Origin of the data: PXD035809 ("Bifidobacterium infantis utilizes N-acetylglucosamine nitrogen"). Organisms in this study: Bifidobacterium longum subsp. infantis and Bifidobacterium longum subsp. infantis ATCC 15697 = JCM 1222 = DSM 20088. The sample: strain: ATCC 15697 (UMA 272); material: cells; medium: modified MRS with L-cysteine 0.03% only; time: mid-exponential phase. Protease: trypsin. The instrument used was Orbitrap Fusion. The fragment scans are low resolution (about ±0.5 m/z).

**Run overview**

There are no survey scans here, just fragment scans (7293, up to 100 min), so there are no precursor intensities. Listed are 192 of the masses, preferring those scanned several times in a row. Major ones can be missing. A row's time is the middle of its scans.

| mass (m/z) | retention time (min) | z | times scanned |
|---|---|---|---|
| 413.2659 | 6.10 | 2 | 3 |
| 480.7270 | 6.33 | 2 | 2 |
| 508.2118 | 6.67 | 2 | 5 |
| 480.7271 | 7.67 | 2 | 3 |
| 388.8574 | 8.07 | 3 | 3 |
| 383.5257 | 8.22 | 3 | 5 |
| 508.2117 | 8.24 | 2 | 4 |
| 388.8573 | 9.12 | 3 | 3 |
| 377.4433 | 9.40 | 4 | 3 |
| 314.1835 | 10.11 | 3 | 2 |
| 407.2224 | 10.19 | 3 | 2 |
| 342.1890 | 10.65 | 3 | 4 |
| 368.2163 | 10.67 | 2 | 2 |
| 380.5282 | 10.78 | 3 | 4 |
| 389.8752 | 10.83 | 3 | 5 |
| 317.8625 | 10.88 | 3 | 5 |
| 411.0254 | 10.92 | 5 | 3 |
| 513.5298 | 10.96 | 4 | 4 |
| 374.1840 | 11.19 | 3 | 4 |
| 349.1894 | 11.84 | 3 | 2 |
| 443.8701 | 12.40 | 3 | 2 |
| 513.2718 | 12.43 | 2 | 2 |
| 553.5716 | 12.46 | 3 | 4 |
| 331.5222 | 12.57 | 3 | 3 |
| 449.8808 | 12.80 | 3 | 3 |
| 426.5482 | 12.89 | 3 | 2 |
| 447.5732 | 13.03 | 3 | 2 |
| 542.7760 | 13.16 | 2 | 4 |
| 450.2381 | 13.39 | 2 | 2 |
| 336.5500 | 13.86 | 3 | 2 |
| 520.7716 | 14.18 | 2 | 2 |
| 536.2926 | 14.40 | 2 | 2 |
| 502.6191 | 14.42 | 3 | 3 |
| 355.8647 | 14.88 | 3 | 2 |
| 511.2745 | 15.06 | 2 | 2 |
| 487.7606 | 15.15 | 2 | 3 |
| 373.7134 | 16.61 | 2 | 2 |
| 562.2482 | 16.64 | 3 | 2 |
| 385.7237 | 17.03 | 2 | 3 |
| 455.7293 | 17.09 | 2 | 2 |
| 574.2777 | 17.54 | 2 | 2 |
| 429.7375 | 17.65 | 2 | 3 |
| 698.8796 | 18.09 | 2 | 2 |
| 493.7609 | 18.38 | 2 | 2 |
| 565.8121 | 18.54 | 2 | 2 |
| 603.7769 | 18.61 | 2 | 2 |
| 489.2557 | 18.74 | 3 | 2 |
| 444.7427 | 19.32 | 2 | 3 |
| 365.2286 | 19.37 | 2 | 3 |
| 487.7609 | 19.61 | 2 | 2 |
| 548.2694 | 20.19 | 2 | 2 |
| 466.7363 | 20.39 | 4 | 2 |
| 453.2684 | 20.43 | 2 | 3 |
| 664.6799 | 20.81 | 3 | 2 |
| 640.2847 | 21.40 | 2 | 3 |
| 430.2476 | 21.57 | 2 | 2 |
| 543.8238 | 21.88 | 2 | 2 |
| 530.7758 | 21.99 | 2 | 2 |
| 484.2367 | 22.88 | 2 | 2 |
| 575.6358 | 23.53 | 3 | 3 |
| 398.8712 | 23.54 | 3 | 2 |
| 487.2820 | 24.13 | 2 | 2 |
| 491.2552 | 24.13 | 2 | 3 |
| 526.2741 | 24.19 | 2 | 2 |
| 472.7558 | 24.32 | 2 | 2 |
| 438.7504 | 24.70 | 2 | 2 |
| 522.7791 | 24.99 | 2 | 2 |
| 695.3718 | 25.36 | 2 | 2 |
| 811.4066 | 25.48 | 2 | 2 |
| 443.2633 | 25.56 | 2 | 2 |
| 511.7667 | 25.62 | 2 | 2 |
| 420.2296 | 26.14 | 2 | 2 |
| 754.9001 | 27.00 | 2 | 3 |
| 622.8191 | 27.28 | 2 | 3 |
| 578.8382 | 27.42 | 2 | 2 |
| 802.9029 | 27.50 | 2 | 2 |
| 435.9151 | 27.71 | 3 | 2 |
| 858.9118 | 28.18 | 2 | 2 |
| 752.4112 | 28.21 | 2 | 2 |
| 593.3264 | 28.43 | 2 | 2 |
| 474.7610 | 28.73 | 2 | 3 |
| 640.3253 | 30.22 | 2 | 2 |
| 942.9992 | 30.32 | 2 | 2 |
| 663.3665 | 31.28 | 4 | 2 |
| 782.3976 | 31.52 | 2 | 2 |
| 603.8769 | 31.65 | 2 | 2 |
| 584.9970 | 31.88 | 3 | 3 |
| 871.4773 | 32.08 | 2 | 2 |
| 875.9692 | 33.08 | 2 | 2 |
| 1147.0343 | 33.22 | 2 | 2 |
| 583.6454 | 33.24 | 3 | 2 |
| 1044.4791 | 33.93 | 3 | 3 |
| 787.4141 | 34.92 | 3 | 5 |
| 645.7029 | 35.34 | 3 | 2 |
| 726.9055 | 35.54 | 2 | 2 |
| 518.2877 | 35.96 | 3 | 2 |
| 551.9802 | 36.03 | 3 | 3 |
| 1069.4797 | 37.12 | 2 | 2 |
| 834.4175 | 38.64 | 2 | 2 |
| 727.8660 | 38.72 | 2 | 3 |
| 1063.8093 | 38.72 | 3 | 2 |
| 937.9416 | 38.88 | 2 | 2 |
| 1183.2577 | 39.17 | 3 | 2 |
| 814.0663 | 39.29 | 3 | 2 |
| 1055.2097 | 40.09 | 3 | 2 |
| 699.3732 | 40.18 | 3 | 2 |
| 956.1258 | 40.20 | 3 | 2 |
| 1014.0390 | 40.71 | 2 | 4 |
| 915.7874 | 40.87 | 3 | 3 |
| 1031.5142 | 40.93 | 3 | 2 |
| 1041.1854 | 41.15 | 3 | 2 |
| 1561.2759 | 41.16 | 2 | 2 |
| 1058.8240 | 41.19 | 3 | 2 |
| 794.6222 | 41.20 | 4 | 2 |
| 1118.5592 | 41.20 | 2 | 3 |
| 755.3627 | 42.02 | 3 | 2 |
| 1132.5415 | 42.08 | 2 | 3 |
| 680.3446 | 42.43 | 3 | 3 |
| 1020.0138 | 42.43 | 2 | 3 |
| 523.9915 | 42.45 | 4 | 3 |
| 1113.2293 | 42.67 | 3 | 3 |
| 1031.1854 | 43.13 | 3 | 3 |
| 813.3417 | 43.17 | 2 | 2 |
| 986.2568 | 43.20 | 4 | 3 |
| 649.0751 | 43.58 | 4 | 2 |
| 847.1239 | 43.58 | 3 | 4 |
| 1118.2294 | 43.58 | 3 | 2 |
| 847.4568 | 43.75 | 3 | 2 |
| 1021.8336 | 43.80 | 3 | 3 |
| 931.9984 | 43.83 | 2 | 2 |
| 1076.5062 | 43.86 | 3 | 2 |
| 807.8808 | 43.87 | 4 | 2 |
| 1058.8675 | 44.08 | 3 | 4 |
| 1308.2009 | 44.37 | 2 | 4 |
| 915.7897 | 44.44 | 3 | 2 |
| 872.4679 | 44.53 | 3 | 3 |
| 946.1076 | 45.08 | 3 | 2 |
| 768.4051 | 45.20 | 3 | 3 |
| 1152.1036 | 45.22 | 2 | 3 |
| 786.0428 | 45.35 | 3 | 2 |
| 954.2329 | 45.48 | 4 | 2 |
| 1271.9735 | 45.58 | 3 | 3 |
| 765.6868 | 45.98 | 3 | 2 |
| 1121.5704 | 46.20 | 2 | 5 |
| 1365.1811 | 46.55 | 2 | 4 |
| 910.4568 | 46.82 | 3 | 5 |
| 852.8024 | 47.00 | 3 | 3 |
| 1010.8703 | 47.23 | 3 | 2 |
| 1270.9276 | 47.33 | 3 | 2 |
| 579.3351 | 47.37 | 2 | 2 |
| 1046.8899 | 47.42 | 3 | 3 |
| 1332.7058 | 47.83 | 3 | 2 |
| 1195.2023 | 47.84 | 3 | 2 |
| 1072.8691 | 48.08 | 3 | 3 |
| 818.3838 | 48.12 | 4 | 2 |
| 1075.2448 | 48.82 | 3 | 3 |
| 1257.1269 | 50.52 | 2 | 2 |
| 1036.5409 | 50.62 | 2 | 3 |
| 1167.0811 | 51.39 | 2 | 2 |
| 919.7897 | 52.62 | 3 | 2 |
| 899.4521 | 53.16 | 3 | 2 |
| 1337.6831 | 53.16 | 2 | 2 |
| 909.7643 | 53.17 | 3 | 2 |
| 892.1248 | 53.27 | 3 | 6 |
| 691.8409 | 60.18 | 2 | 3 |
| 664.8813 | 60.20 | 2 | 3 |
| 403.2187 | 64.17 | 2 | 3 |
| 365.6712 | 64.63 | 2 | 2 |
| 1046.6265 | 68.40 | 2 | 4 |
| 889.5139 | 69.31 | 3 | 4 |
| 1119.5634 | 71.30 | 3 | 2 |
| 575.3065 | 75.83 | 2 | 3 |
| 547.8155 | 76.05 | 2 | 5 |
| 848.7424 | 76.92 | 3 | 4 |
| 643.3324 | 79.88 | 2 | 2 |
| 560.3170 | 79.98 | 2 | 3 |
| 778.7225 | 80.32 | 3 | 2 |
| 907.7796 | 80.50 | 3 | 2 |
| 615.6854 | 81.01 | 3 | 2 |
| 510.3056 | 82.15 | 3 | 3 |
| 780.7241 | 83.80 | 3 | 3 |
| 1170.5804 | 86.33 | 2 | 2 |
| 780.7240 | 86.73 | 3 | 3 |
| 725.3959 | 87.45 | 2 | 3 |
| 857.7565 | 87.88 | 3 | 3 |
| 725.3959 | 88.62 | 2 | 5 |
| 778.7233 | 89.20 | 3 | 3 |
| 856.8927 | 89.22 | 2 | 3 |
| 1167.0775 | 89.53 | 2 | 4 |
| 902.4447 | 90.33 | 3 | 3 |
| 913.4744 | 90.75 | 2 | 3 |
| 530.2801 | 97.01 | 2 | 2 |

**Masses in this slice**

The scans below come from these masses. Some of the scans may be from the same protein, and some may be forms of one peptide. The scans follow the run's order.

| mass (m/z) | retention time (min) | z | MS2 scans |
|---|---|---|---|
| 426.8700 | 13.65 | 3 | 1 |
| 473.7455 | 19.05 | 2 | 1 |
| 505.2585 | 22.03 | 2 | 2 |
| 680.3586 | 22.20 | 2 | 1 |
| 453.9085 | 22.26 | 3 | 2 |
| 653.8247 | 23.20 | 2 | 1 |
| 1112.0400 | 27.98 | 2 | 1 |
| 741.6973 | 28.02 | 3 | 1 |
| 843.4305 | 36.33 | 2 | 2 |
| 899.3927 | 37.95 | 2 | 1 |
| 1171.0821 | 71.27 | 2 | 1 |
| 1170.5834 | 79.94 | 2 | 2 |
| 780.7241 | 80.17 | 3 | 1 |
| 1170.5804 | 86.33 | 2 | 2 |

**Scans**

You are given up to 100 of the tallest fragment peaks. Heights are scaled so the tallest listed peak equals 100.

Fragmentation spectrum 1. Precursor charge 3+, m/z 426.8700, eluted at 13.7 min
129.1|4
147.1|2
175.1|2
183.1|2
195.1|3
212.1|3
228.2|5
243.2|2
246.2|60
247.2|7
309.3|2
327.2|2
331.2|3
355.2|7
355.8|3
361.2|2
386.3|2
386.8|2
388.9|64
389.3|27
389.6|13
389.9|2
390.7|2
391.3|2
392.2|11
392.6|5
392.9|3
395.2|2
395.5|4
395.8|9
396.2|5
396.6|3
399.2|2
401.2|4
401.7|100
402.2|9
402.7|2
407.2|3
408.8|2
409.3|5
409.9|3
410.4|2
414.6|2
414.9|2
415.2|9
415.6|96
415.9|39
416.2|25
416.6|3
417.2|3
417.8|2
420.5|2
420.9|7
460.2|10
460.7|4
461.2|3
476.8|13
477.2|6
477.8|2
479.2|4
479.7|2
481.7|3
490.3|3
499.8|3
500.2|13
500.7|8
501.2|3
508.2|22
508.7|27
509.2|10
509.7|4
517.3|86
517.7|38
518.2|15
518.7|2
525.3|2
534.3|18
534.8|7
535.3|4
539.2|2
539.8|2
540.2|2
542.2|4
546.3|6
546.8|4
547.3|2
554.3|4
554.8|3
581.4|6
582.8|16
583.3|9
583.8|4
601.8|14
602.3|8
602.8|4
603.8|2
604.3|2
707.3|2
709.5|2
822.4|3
Best match: NPDYKGNEDVK
Posterior probability: 99%
Source protein: Extracellular solute-binding protein, family 5 (Blon_0922, B7GQE2)
Fragment matches:
147.1: y1
212.1: b2
246.2: y2
327.2: b3
361.2: y3
388.9: y10^3
476.8: y8^2
508.2: b9-H2O^2
517.3: b9^2
534.3: y9^2
582.8: y10^2
604.3: y5

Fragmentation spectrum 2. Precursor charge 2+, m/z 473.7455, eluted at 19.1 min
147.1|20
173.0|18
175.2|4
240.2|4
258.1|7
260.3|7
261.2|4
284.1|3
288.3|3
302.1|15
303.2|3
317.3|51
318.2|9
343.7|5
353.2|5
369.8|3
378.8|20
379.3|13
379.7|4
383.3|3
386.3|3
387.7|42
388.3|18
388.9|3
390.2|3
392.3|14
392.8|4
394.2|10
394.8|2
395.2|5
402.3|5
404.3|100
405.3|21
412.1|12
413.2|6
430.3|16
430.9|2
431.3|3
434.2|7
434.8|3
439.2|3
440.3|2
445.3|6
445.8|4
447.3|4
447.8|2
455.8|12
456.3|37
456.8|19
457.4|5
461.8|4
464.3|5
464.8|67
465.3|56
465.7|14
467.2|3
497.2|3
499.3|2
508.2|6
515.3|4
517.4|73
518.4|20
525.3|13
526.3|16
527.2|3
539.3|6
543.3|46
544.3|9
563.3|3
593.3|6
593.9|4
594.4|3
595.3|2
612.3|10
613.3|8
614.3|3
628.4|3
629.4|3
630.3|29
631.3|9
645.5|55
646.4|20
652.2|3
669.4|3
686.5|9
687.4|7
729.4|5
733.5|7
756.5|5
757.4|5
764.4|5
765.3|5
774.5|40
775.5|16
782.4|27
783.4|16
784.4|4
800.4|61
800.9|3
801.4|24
Best match: GDEQLSGLK
Posterior probability: 99%
Source protein: Extracellular solute-binding protein, family 5 (Blon_0922, B7GQE2)
Fragment matches:
147.1: y1
173.0: b2
260.3: y2
284.1: b3-H2O
302.1: b3
317.3: y3
386.3: y4-H2O
387.7: y7^2
404.3: y4
405.3: y4 isotope
412.1: b4-H2O
430.3: b4
464.8: parent-H2O^2
499.3: y5-H2O
517.4: y5
518.4: y5 isotope
525.3: b5-H2O
526.3: b5-NH3
527.2: b5-NH3 isotope
543.3: b5
544.3: b5 isotope
612.3: b6-H2O
628.4: y6-NH3
630.3: b6
631.3: b6 isotope
645.5: y6
646.4: y6 isotope
669.4: b7-H2O
756.5: y7-H2O
774.5: y7
775.5: y7 isotope
782.4: b8-H2O
800.4: b8

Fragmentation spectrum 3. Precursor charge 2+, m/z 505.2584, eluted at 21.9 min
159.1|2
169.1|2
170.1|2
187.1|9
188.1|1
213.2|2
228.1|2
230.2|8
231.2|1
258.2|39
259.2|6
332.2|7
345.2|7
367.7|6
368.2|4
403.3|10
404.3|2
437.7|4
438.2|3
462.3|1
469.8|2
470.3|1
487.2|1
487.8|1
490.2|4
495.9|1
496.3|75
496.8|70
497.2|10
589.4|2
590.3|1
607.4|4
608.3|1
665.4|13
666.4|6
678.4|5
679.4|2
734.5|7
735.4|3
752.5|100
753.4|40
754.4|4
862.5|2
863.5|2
Best match: AWSYVANAK
Posterior probability: 99%
Source protein: Extracellular solute-binding protein, family 5 (Blon_0922, B7GQE2)
Fragment matches:
159.1: imm W
230.2: a2
258.2: b2
332.2: y3
345.2: b3
367.7: y7-H2O^2
403.3: y4
404.3: y4 isotope
469.8: y8^2
490.2: b4-H2O
496.3: parent-H2O^2
607.4: b5
608.3: b5 isotope
665.4: y6
666.4: y6 isotope
678.4: b6
679.4: b6 isotope
734.5: y7-H2O
752.5: y7
753.4: y7 isotope

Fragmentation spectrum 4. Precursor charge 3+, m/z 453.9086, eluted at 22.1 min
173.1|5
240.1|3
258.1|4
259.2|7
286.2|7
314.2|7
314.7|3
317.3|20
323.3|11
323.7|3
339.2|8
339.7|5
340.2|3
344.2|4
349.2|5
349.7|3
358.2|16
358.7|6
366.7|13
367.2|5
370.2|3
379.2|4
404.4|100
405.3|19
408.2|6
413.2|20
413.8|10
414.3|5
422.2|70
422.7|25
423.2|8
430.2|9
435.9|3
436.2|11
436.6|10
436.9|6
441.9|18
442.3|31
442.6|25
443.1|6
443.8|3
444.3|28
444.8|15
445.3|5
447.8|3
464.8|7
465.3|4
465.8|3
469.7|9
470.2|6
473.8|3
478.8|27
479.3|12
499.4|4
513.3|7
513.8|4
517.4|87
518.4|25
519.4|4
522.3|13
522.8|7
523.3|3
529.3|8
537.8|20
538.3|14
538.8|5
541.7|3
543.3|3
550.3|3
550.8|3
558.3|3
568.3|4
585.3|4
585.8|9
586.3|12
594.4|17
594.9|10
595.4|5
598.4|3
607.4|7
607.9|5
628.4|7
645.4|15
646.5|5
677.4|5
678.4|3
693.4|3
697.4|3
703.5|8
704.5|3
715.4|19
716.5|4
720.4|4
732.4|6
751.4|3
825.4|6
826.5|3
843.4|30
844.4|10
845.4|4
Against scan 2, this peptide measures about 413.23 Da heavier. The peaks in common include that scan's y3, y4, y5 and y6. Moved by the same mass, divided by the ion's charge: scan 2's b2 to 586.3 (b6 here), b3 to 715.4 (b7 here), b4 to 843.4 (b8 here), y7^2 to 594.4 (y11^2 here).
Best match: DGLKGDEQLSGLK
Posterior probability: 99%
Source protein: Extracellular solute-binding protein, family 5 (Blon_0922, B7GQE2)
Fragment matches:
173.1: b2
258.1: a3
286.2: b3
317.3: y3
323.3: y6^2
358.2: b7^2
404.4: y4
405.3: y4 isotope
413.2: b8-H2O^2
422.2: b8^2
469.7: b9-H2O^2
478.8: b9^2
499.4: y5-H2O
517.4: y5
518.4: y5 isotope
522.3: b10^2
537.8: y10^2
586.3: b6
594.4: y11^2
645.4: y6
646.5: y6 isotope
715.4: b7
716.5: b7 isotope
843.4: b8
844.4: b8 isotope

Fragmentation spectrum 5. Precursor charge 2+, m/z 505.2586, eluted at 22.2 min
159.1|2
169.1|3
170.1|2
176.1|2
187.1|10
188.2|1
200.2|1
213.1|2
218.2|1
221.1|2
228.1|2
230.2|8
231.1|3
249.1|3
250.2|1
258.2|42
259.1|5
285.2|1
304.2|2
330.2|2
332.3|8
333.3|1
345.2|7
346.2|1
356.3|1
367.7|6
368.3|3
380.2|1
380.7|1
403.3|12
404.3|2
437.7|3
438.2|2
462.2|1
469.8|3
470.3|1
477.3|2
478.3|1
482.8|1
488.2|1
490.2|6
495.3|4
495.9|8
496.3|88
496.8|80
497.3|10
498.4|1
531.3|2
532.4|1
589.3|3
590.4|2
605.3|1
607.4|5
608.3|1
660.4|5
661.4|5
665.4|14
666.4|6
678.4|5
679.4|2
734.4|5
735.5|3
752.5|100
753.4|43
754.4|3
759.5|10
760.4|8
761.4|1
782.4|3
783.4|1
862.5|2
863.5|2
Same precursor as scan 3 and at about the same time. Shared peaks include that scan's b3, b5, b6, y3, y4, y6, y7 and y8^2.
Best match: AWSYVANAK
Posterior probability: 99%
Source protein: Extracellular solute-binding protein, family 5 (Blon_0922, B7GQE2)
Fragment matches:
230.2: a2
258.2: b2
332.3: y3
345.2: b3
403.3: y4
404.3: y4 isotope
469.8: y8^2
490.2: b4-H2O
496.3: parent-H2O^2
589.3: b5-H2O
607.4: b5
608.3: b5 isotope
660.4: b6-H2O
665.4: y6
666.4: y6 isotope
678.4: b6
679.4: b6 isotope
734.4: y7-H2O
752.5: y7
753.4: y7 isotope

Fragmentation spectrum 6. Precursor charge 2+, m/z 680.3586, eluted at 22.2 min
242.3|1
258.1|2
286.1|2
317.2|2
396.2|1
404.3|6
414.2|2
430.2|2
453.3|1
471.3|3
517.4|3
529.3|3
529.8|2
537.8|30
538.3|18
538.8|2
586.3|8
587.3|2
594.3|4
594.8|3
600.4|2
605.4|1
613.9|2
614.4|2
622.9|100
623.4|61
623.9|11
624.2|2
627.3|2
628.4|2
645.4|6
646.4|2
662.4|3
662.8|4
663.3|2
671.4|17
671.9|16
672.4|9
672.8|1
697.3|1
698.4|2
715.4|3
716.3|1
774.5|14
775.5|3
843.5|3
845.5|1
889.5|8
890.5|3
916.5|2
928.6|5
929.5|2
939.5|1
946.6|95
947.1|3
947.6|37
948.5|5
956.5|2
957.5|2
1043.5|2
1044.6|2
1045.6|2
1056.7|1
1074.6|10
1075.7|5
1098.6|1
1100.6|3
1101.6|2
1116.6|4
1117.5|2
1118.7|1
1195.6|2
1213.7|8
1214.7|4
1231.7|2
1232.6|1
Same neutral mass as scan 4, in a different charge state and at about the same time. Recurring here: scan 4's b7, b8, y3, y4, y5, y6, y10^2 and y11^2.
Best match: DGLKGDEQLSGLK
Posterior probability: 99%
Source protein: Extracellular solute-binding protein, family 5 (Blon_0922, B7GQE2)
Fragment matches:
317.2: y3
404.3: y4
471.3: b5
517.4: y5
537.8: y10^2
586.3: b6
587.3: b6 isotope
594.3: y11^2
622.9: y12^2
645.4: y6
646.4: y6 isotope
671.4: parent-H2O^2
715.4: b7
716.3: b7 isotope
774.5: y7
775.5: y7 isotope
843.5: b8
889.5: y8
890.5: y8 isotope
946.6: y9
956.5: b9
957.5: b9 isotope
1043.5: b10
1044.6: b10 isotope
1074.6: y10
1075.7: y10 isotope
1100.6: b11
1101.6: b11 isotope
1213.7: b12
1214.7: b12 isotope

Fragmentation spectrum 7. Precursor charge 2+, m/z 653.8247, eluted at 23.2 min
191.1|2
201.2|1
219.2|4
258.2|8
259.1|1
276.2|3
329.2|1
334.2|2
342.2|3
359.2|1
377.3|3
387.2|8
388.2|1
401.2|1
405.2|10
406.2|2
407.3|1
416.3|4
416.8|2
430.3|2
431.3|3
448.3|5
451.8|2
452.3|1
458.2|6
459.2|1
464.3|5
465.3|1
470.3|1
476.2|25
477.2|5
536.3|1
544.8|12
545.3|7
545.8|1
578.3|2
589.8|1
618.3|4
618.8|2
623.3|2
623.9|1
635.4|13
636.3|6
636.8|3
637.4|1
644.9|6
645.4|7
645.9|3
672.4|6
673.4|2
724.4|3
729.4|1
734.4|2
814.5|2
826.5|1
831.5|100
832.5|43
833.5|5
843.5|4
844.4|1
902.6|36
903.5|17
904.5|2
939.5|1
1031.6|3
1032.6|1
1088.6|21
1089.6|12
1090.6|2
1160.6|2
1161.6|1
Best match: AFGEAPVGNGPYK
Posterior probability: 99%
Source protein: Extracellular solute-binding protein, family 5 (Blon_0922, B7GQE2)
Fragment matches:
219.2: b2
258.2: b3-H2O
276.2: b3
377.3: a4
387.2: b4-H2O
388.2: b4-H2O isotope
405.2: b4
406.2: b4 isotope
416.3: y8^2
448.3: a5
451.8: y9^2
458.2: b5-H2O
459.2: b5-H2O isotope
464.3: y4
465.3: y4 isotope
476.2: b5
477.2: b5 isotope
544.8: y11^2
635.4: y6
636.3: y6 isotope
644.9: parent-H2O^2
672.4: b7
673.4: b7 isotope
831.5: y8
832.5: y8 isotope
843.5: b9
844.4: b9 isotope
902.6: y9
903.5: y9 isotope
1031.6: y10
1032.6: y10 isotope
1088.6: y11
1089.6: y11 isotope
1160.6: b12
1161.6: b12 isotope

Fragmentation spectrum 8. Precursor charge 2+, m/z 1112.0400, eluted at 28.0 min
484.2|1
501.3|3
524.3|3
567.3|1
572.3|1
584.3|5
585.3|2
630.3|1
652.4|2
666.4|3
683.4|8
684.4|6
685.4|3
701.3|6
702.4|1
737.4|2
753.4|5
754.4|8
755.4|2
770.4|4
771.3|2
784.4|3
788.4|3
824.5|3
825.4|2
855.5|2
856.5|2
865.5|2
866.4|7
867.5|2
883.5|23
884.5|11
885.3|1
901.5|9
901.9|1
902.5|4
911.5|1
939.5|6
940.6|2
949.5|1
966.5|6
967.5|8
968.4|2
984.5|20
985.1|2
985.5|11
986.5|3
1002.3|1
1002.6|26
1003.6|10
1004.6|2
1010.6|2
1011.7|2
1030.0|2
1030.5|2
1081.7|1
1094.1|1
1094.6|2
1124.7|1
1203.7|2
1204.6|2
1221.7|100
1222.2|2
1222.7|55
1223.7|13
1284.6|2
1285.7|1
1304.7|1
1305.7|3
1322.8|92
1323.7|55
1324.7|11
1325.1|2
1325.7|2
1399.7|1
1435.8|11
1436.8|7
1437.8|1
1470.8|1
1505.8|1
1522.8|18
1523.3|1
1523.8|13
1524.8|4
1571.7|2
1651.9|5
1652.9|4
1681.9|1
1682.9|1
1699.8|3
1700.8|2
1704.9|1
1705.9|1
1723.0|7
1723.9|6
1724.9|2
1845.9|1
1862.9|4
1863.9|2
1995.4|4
Best match: ASNEVAESITPNADATQYTIK
Posterior probability: 99%
Source protein: Extracellular solute-binding protein, family 5 (Blon_0922, B7GQE2)
Fragment matches:
501.3: b5
524.3: y4
683.4: b7-H2O
701.3: b7
702.4: b7 isotope
753.4: y6
770.4: b8-H2O
788.4: b8
824.5: y7
825.4: y7 isotope
883.5: b9-H2O
901.5: b9
939.5: y8
940.6: y8 isotope
984.5: b10-H2O
1002.6: b10
1003.6: b10 isotope
1010.6: y9
1221.7: y11
1305.7: y12-NH3
1322.8: y12
1323.7: y12 isotope
1399.7: b14
1435.8: y13
1436.8: y13 isotope
1470.8: b15
1522.8: y14
1651.9: y15
1652.9: y15 isotope
1699.8: b17
1700.8: b17 isotope
1723.0: y16
1723.9: y16 isotope
1862.9: b18
1863.9: b18 isotope

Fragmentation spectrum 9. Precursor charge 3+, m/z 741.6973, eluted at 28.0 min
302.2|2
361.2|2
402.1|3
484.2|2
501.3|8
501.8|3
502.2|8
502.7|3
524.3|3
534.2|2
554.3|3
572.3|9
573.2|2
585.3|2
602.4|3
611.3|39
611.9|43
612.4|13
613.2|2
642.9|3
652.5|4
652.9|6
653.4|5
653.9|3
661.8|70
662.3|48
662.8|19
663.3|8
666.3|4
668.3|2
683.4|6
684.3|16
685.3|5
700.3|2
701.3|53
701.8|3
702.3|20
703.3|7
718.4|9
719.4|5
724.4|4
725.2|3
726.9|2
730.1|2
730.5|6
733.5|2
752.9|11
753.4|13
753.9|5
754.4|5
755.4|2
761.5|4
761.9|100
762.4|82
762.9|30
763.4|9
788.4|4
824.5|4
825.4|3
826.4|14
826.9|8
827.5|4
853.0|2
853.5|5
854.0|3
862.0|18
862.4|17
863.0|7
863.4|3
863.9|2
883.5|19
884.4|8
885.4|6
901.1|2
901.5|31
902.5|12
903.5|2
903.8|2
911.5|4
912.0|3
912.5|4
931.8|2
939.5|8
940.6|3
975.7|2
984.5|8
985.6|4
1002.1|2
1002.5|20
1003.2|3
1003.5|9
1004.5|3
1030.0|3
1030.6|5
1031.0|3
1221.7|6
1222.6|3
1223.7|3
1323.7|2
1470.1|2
The same neutral mass as scan 8, at another charge and at about the same time. Shared peaks include scan 8's b8, b9, b10, y4, y6, y7, y8 and y11.
Best match: ASNEVAESITPNADATQYTIK
Posterior probability: 99%
Source protein: Extracellular solute-binding protein, family 5 (Blon_0922, B7GQE2)
Fragment matches:
361.2: y3
402.1: b4
501.3: b5
501.8: b10^2
524.3: y4
572.3: b6
573.2: b6 isotope
611.3: y11^2
642.9: b13^2
652.5: y5
661.8: y12^2
683.4: b7-H2O
684.3: b7-NH3
685.3: b7-NH3 isotope
701.3: b7
718.4: y13^2
752.9: y14-H2O^2
753.4: y6
761.9: y14^2
788.4: b8
824.5: y7
826.4: y15^2
862.0: y16^2
883.5: b9-H2O
901.5: b9
902.5: b9 isotope
911.5: y17^2
939.5: y8
940.6: y8 isotope
984.5: b10-H2O
985.6: b10-H2O isotope
1002.5: b10
1221.7: y11
1222.6: y11 isotope

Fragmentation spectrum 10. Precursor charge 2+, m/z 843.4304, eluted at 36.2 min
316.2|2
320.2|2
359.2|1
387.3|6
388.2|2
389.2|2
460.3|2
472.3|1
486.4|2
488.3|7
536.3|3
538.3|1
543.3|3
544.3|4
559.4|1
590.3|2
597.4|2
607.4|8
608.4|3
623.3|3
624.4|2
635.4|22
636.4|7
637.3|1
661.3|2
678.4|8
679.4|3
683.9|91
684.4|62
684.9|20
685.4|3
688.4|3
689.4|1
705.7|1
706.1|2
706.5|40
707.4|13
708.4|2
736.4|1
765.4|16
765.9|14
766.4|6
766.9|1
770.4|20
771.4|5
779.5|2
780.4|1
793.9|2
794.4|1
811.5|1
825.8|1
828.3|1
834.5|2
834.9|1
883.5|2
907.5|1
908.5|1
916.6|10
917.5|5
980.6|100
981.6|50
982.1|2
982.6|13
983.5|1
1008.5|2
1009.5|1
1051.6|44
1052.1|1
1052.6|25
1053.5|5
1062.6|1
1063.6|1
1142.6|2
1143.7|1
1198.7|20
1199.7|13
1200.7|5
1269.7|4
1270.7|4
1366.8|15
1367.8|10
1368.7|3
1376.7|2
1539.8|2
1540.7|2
Best match: VGYPAFAPLPESFYK
Posterior probability: 99%
Source protein: Extracellular solute-binding protein, family 5 (Blon_0922, B7GQE2)
Fragment matches:
488.3: b5
544.3: y4
607.4: a6
635.4: b6
636.4: b6 isotope
678.4: a7
683.9: y12^2
688.4: b7-H2O
689.4: b7-H2O isotope
706.5: b7
707.4: b7 isotope
765.4: y13^2
770.4: y6
771.4: y6 isotope
834.5: parent-H2O^2
916.6: b9
917.5: b9 isotope
980.6: y8
981.6: y8 isotope
1051.6: y9
1142.6: b11
1143.7: b11 isotope
1198.7: y10
1199.7: y10 isotope
1269.7: y11
1270.7: y11 isotope
1366.8: y12
1367.8: y12 isotope
1376.7: b13
1539.8: b14
1540.7: b14 isotope

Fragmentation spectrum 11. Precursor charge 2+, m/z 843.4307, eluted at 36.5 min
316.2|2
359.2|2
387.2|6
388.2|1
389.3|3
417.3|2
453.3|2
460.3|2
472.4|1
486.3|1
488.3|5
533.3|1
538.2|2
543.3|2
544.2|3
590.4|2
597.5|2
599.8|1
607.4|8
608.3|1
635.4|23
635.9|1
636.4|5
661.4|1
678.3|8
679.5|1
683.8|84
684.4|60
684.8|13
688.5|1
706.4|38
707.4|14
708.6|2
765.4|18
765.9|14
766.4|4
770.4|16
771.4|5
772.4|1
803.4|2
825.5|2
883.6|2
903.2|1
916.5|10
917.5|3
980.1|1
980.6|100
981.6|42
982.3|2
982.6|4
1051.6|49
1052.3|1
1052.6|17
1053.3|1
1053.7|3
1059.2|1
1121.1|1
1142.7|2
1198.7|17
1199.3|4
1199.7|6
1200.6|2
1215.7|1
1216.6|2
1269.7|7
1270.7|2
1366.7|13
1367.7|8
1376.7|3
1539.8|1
The same precursor as scan 10 and at about the same time. Shared peaks include scan 10's y6, y8, y9, y10, y11, y12, y12^2 and y13^2.
Best match: VGYPAFAPLPESFYK
Posterior probability: 99%
Source protein: Extracellular solute-binding protein, family 5 (Blon_0922, B7GQE2)
Fragment matches:
389.3: a4
460.3: a5
488.3: b5
544.2: y4
607.4: a6
635.4: b6
678.3: a7
683.8: y12^2
706.4: b7
707.4: b7 isotope
765.4: y13^2
770.4: y6
771.4: y6 isotope
803.4: b8
883.6: y7
916.5: b9
917.5: b9 isotope
980.6: y8
981.6: y8 isotope
1051.6: y9
1198.7: y10
1269.7: y11
1270.7: y11 isotope
1366.7: y12
1367.7: y12 isotope
1376.7: b13
1539.8: b14

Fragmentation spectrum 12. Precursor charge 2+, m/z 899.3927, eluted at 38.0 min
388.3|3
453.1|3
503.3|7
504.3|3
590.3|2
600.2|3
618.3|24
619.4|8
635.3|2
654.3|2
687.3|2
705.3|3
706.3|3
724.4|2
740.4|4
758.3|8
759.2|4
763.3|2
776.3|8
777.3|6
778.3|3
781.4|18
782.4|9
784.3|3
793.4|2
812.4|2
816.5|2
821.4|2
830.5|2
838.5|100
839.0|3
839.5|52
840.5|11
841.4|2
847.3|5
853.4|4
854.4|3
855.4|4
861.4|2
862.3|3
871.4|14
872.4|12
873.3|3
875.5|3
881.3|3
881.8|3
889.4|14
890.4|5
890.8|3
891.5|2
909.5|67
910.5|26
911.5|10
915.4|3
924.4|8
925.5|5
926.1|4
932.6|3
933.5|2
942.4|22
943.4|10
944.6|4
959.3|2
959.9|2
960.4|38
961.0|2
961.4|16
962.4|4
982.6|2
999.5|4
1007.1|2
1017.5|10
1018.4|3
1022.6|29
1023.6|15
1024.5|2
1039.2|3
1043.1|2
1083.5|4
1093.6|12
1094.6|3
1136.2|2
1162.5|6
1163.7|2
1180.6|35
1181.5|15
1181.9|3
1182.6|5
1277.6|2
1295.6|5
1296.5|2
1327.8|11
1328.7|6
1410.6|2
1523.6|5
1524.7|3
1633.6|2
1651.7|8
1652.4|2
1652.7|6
Best match: C[+45.9877]SSFFSAIAGYDDLQK
Posterior probability: 90%
Source protein: Extracellular solute-binding protein, family 5 (Blon_0922, B7GQE2)
Fragment matches:
388.3: y3
503.3: y4
590.3: a5
600.2: b5-H2O
618.3: y5 or b5
687.3: b6-H2O
705.3: b6
758.3: b7-H2O
759.2: b7-H2O isotope
776.3: b7
781.4: y6
782.4: y6 isotope
821.4: y7-NH3
838.5: y7
861.4: a8
871.4: b8-H2O
889.4: b8
909.5: y8
910.5: y8 isotope
942.4: b9-H2O
943.4: b9-H2O isotope
960.4: b9
999.5: b10-H2O
1017.5: b10
1018.4: b10 isotope
1022.6: y9
1023.6: y9 isotope
1093.6: y10
1094.6: y10 isotope
1180.6: y11
1181.5: y11 isotope
1277.6: b12-H2O
1295.6: b12
1296.5: b12 isotope
1327.8: y12
1328.7: y12 isotope
1410.6: b13
1523.6: b14
1524.7: b14 isotope
1633.6: b15-H2O
1651.7: b15

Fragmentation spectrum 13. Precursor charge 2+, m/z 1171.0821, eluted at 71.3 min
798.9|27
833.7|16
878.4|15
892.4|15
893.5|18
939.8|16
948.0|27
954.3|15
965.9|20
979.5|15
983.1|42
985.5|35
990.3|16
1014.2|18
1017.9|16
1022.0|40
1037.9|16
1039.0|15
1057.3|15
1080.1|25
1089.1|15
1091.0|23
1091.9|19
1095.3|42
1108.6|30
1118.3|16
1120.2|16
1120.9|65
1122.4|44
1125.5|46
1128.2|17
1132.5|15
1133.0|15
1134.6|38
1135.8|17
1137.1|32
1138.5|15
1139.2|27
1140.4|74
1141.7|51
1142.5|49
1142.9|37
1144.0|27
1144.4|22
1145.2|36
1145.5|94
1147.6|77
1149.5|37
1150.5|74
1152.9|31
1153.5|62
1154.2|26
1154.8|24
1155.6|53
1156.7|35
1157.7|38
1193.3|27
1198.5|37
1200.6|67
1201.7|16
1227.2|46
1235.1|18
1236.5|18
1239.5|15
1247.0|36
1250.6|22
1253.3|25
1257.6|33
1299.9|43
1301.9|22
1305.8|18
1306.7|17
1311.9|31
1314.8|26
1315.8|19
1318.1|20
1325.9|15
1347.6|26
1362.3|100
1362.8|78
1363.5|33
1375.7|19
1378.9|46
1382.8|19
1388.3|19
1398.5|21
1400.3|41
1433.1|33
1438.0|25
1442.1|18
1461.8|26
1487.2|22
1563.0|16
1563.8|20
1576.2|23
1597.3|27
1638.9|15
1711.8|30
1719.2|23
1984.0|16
Best match: VVDDTTFTVDLDQSDSVFPIK
Posterior probability: 35%
Source protein: Extracellular solute-binding protein, family 5 (Blon_0922, B7GQE2) (or a close relative), if the peptide is right
Fragment matches:
892.4: y8
1563.8: y14

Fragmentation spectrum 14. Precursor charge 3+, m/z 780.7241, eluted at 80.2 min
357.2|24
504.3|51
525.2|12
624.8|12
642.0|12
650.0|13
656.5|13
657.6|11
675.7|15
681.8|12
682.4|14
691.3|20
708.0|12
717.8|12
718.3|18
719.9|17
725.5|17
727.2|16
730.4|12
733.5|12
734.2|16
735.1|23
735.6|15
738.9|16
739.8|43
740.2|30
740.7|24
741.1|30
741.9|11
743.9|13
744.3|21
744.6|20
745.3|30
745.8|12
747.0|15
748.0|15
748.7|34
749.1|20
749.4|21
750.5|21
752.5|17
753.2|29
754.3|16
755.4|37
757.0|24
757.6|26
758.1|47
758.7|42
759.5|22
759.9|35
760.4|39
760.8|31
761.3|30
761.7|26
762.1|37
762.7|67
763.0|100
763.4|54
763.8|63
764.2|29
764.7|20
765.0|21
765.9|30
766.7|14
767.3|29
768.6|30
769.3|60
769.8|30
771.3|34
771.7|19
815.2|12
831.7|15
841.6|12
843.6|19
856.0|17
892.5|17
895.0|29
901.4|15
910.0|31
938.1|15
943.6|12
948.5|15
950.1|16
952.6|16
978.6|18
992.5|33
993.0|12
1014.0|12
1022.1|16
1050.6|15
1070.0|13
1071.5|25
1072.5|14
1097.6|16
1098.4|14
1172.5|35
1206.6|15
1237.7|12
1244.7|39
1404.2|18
Best match: VVDDTTFTVDLNQSDSVFPIK
Posterior probability: 90%
Source protein: Extracellular solute-binding protein, family 5 (Blon_0922, B7GQE2)
Fragment matches:
357.2: y3
504.3: y4
681.8: y12^2
760.4: b7-H2O
768.6: b14^2
892.5: y8
910.0: b17-H2O^2
978.6: b9
992.5: b18^2
1014.0: y18^2
1071.5: y19^2
1097.6: b20^2
1206.6: b11

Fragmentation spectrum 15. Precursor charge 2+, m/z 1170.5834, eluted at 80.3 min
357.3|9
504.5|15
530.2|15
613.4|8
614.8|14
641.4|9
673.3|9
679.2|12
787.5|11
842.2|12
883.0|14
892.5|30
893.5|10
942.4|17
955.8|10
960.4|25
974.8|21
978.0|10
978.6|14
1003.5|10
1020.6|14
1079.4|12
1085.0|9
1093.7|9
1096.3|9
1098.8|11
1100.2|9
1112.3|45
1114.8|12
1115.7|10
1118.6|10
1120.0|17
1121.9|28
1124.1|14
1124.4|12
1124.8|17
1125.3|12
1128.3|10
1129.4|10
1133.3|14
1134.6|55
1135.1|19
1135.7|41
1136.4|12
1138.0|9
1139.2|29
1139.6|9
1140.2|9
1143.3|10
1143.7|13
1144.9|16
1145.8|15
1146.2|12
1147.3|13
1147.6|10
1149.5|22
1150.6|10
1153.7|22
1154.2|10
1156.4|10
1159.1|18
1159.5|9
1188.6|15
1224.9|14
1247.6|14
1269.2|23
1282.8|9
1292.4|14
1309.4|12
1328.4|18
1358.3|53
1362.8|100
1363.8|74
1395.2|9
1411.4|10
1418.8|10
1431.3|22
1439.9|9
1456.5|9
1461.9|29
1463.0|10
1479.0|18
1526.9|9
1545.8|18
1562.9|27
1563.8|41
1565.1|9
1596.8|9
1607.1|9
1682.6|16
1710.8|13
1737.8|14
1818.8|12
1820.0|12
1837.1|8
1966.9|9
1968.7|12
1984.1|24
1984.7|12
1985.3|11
Same neutral mass as scan 14, at another charge and at about the same time. The peaks in common include that scan's b9, y3, y4 and y8.
Best match: VVDDTTFTVDLNQSDSVFPIK
Posterior probability: 99%
Source protein: Extracellular solute-binding protein, family 5 (Blon_0922, B7GQE2)
Fragment matches:
357.3: y3
504.5: y4
613.4: b6-H2O
787.5: y7-H2O
892.5: y8
893.5: y8 isotope
978.6: b9
1020.6: y9
1093.7: b10
1112.3: y20-H2O^2
1134.6: y10
1247.6: y11
1362.8: y12
1363.8: y12 isotope
1461.9: y13
1463.0: y13 isotope
1545.8: y14-NH3
1562.9: y14
1737.8: b16
1818.8: b17-H2O
1820.0: b17-H2O isotope
1966.9: b18-NH3
1984.1: b18

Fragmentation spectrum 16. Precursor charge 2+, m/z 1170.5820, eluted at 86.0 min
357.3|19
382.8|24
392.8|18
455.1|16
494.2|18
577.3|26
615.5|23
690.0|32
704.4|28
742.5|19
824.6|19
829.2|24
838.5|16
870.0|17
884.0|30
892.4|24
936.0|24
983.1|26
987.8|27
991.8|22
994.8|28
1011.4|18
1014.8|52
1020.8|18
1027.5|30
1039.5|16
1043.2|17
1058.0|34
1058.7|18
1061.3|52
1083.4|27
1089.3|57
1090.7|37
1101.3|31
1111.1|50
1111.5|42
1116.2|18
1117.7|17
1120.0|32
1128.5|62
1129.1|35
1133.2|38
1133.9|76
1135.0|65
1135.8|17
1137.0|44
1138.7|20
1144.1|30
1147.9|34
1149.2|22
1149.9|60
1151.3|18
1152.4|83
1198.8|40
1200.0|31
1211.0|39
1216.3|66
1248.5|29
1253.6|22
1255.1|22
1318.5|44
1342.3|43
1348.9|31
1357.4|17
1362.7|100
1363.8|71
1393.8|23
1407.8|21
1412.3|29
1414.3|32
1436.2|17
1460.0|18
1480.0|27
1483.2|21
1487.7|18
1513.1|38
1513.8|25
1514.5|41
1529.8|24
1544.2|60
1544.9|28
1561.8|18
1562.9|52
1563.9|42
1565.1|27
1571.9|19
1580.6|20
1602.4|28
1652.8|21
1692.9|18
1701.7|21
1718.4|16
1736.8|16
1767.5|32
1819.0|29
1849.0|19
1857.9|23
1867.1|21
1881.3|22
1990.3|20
Same precursor as scan 15, but 6 min later. Shared peaks include that scan's y3, y8, y9, y12 and y14.
Best match: VVDDTTFTVDLNQSDSVFPIK
Posterior probability: 90%
Source protein: Extracellular solute-binding protein, family 5 (Blon_0922, B7GQE2)
Fragment matches:
357.3: y3
892.4: y8
1020.8: y9
1362.7: y12
1363.8: y12 isotope
1544.9: y14-H2O
1562.9: y14
1563.9: y14 isotope
1692.9: y15-NH3
1819.0: b17-H2O

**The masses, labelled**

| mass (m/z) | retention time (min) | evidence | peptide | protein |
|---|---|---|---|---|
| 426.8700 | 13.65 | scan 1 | NPDYKGNEDVK | Extracellular solute-binding protein, family 5 (B7GQE2) |
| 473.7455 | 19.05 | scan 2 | GDEQLSGLK | Extracellular solute-binding protein, family 5 (B7GQE2) |
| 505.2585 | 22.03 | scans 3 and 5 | AWSYVANAK | Extracellular solute-binding protein, family 5 (B7GQE2) |
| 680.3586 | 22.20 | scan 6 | DGLKGDEQLSGLK | Extracellular solute-binding protein, family 5 (B7GQE2) |
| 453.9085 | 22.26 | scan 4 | DGLKGDEQLSGLK | Extracellular solute-binding protein, family 5 (B7GQE2) |
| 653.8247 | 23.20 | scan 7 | AFGEAPVGNGPYK | Extracellular solute-binding protein, family 5 (B7GQE2) |
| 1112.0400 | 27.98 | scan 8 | ASNEVAESITPNADATQYTIK | Extracellular solute-binding protein, family 5 (B7GQE2) |
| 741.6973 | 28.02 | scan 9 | ASNEVAESITPNADATQYTIK | Extracellular solute-binding protein, family 5 (B7GQE2) |
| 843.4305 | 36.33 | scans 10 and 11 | VGYPAFAPLPESFYK | Extracellular solute-binding protein, family 5 (B7GQE2) |
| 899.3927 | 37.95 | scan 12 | C[+45.9877]SSFFSAIAGYDDLQK | Extracellular solute-binding protein, family 5 (B7GQE2) |
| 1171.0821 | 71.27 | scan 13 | VVDDTTFTVDLDQSDSVFPIK (only a guess) | Extracellular solute-binding protein, family 5 (B7GQE2) (or a close relative), if the peptide is right |
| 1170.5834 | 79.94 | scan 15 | VVDDTTFTVDLNQSDSVFPIK | Extracellular solute-binding protein, family 5 (B7GQE2) |
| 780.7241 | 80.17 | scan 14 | VVDDTTFTVDLNQSDSVFPIK | Extracellular solute-binding protein, family 5 (B7GQE2) |
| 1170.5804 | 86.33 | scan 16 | VVDDTTFTVDLNQSDSVFPIK | Extracellular solute-binding protein, family 5 (B7GQE2) |

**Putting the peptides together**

- Scans 1, 2, 3, 4, 5, 6, 7, 8, 9, 10, 11, 12, 14, 15 and 16: 9 peptides of Extracellular solute-binding protein, family 5 (Blon_0922, B7GQE2). These scans cover residues 81-101, 122-130, 135-199, 203-215 and 230-240 of its 546 residues. Scan 13 may belong here too.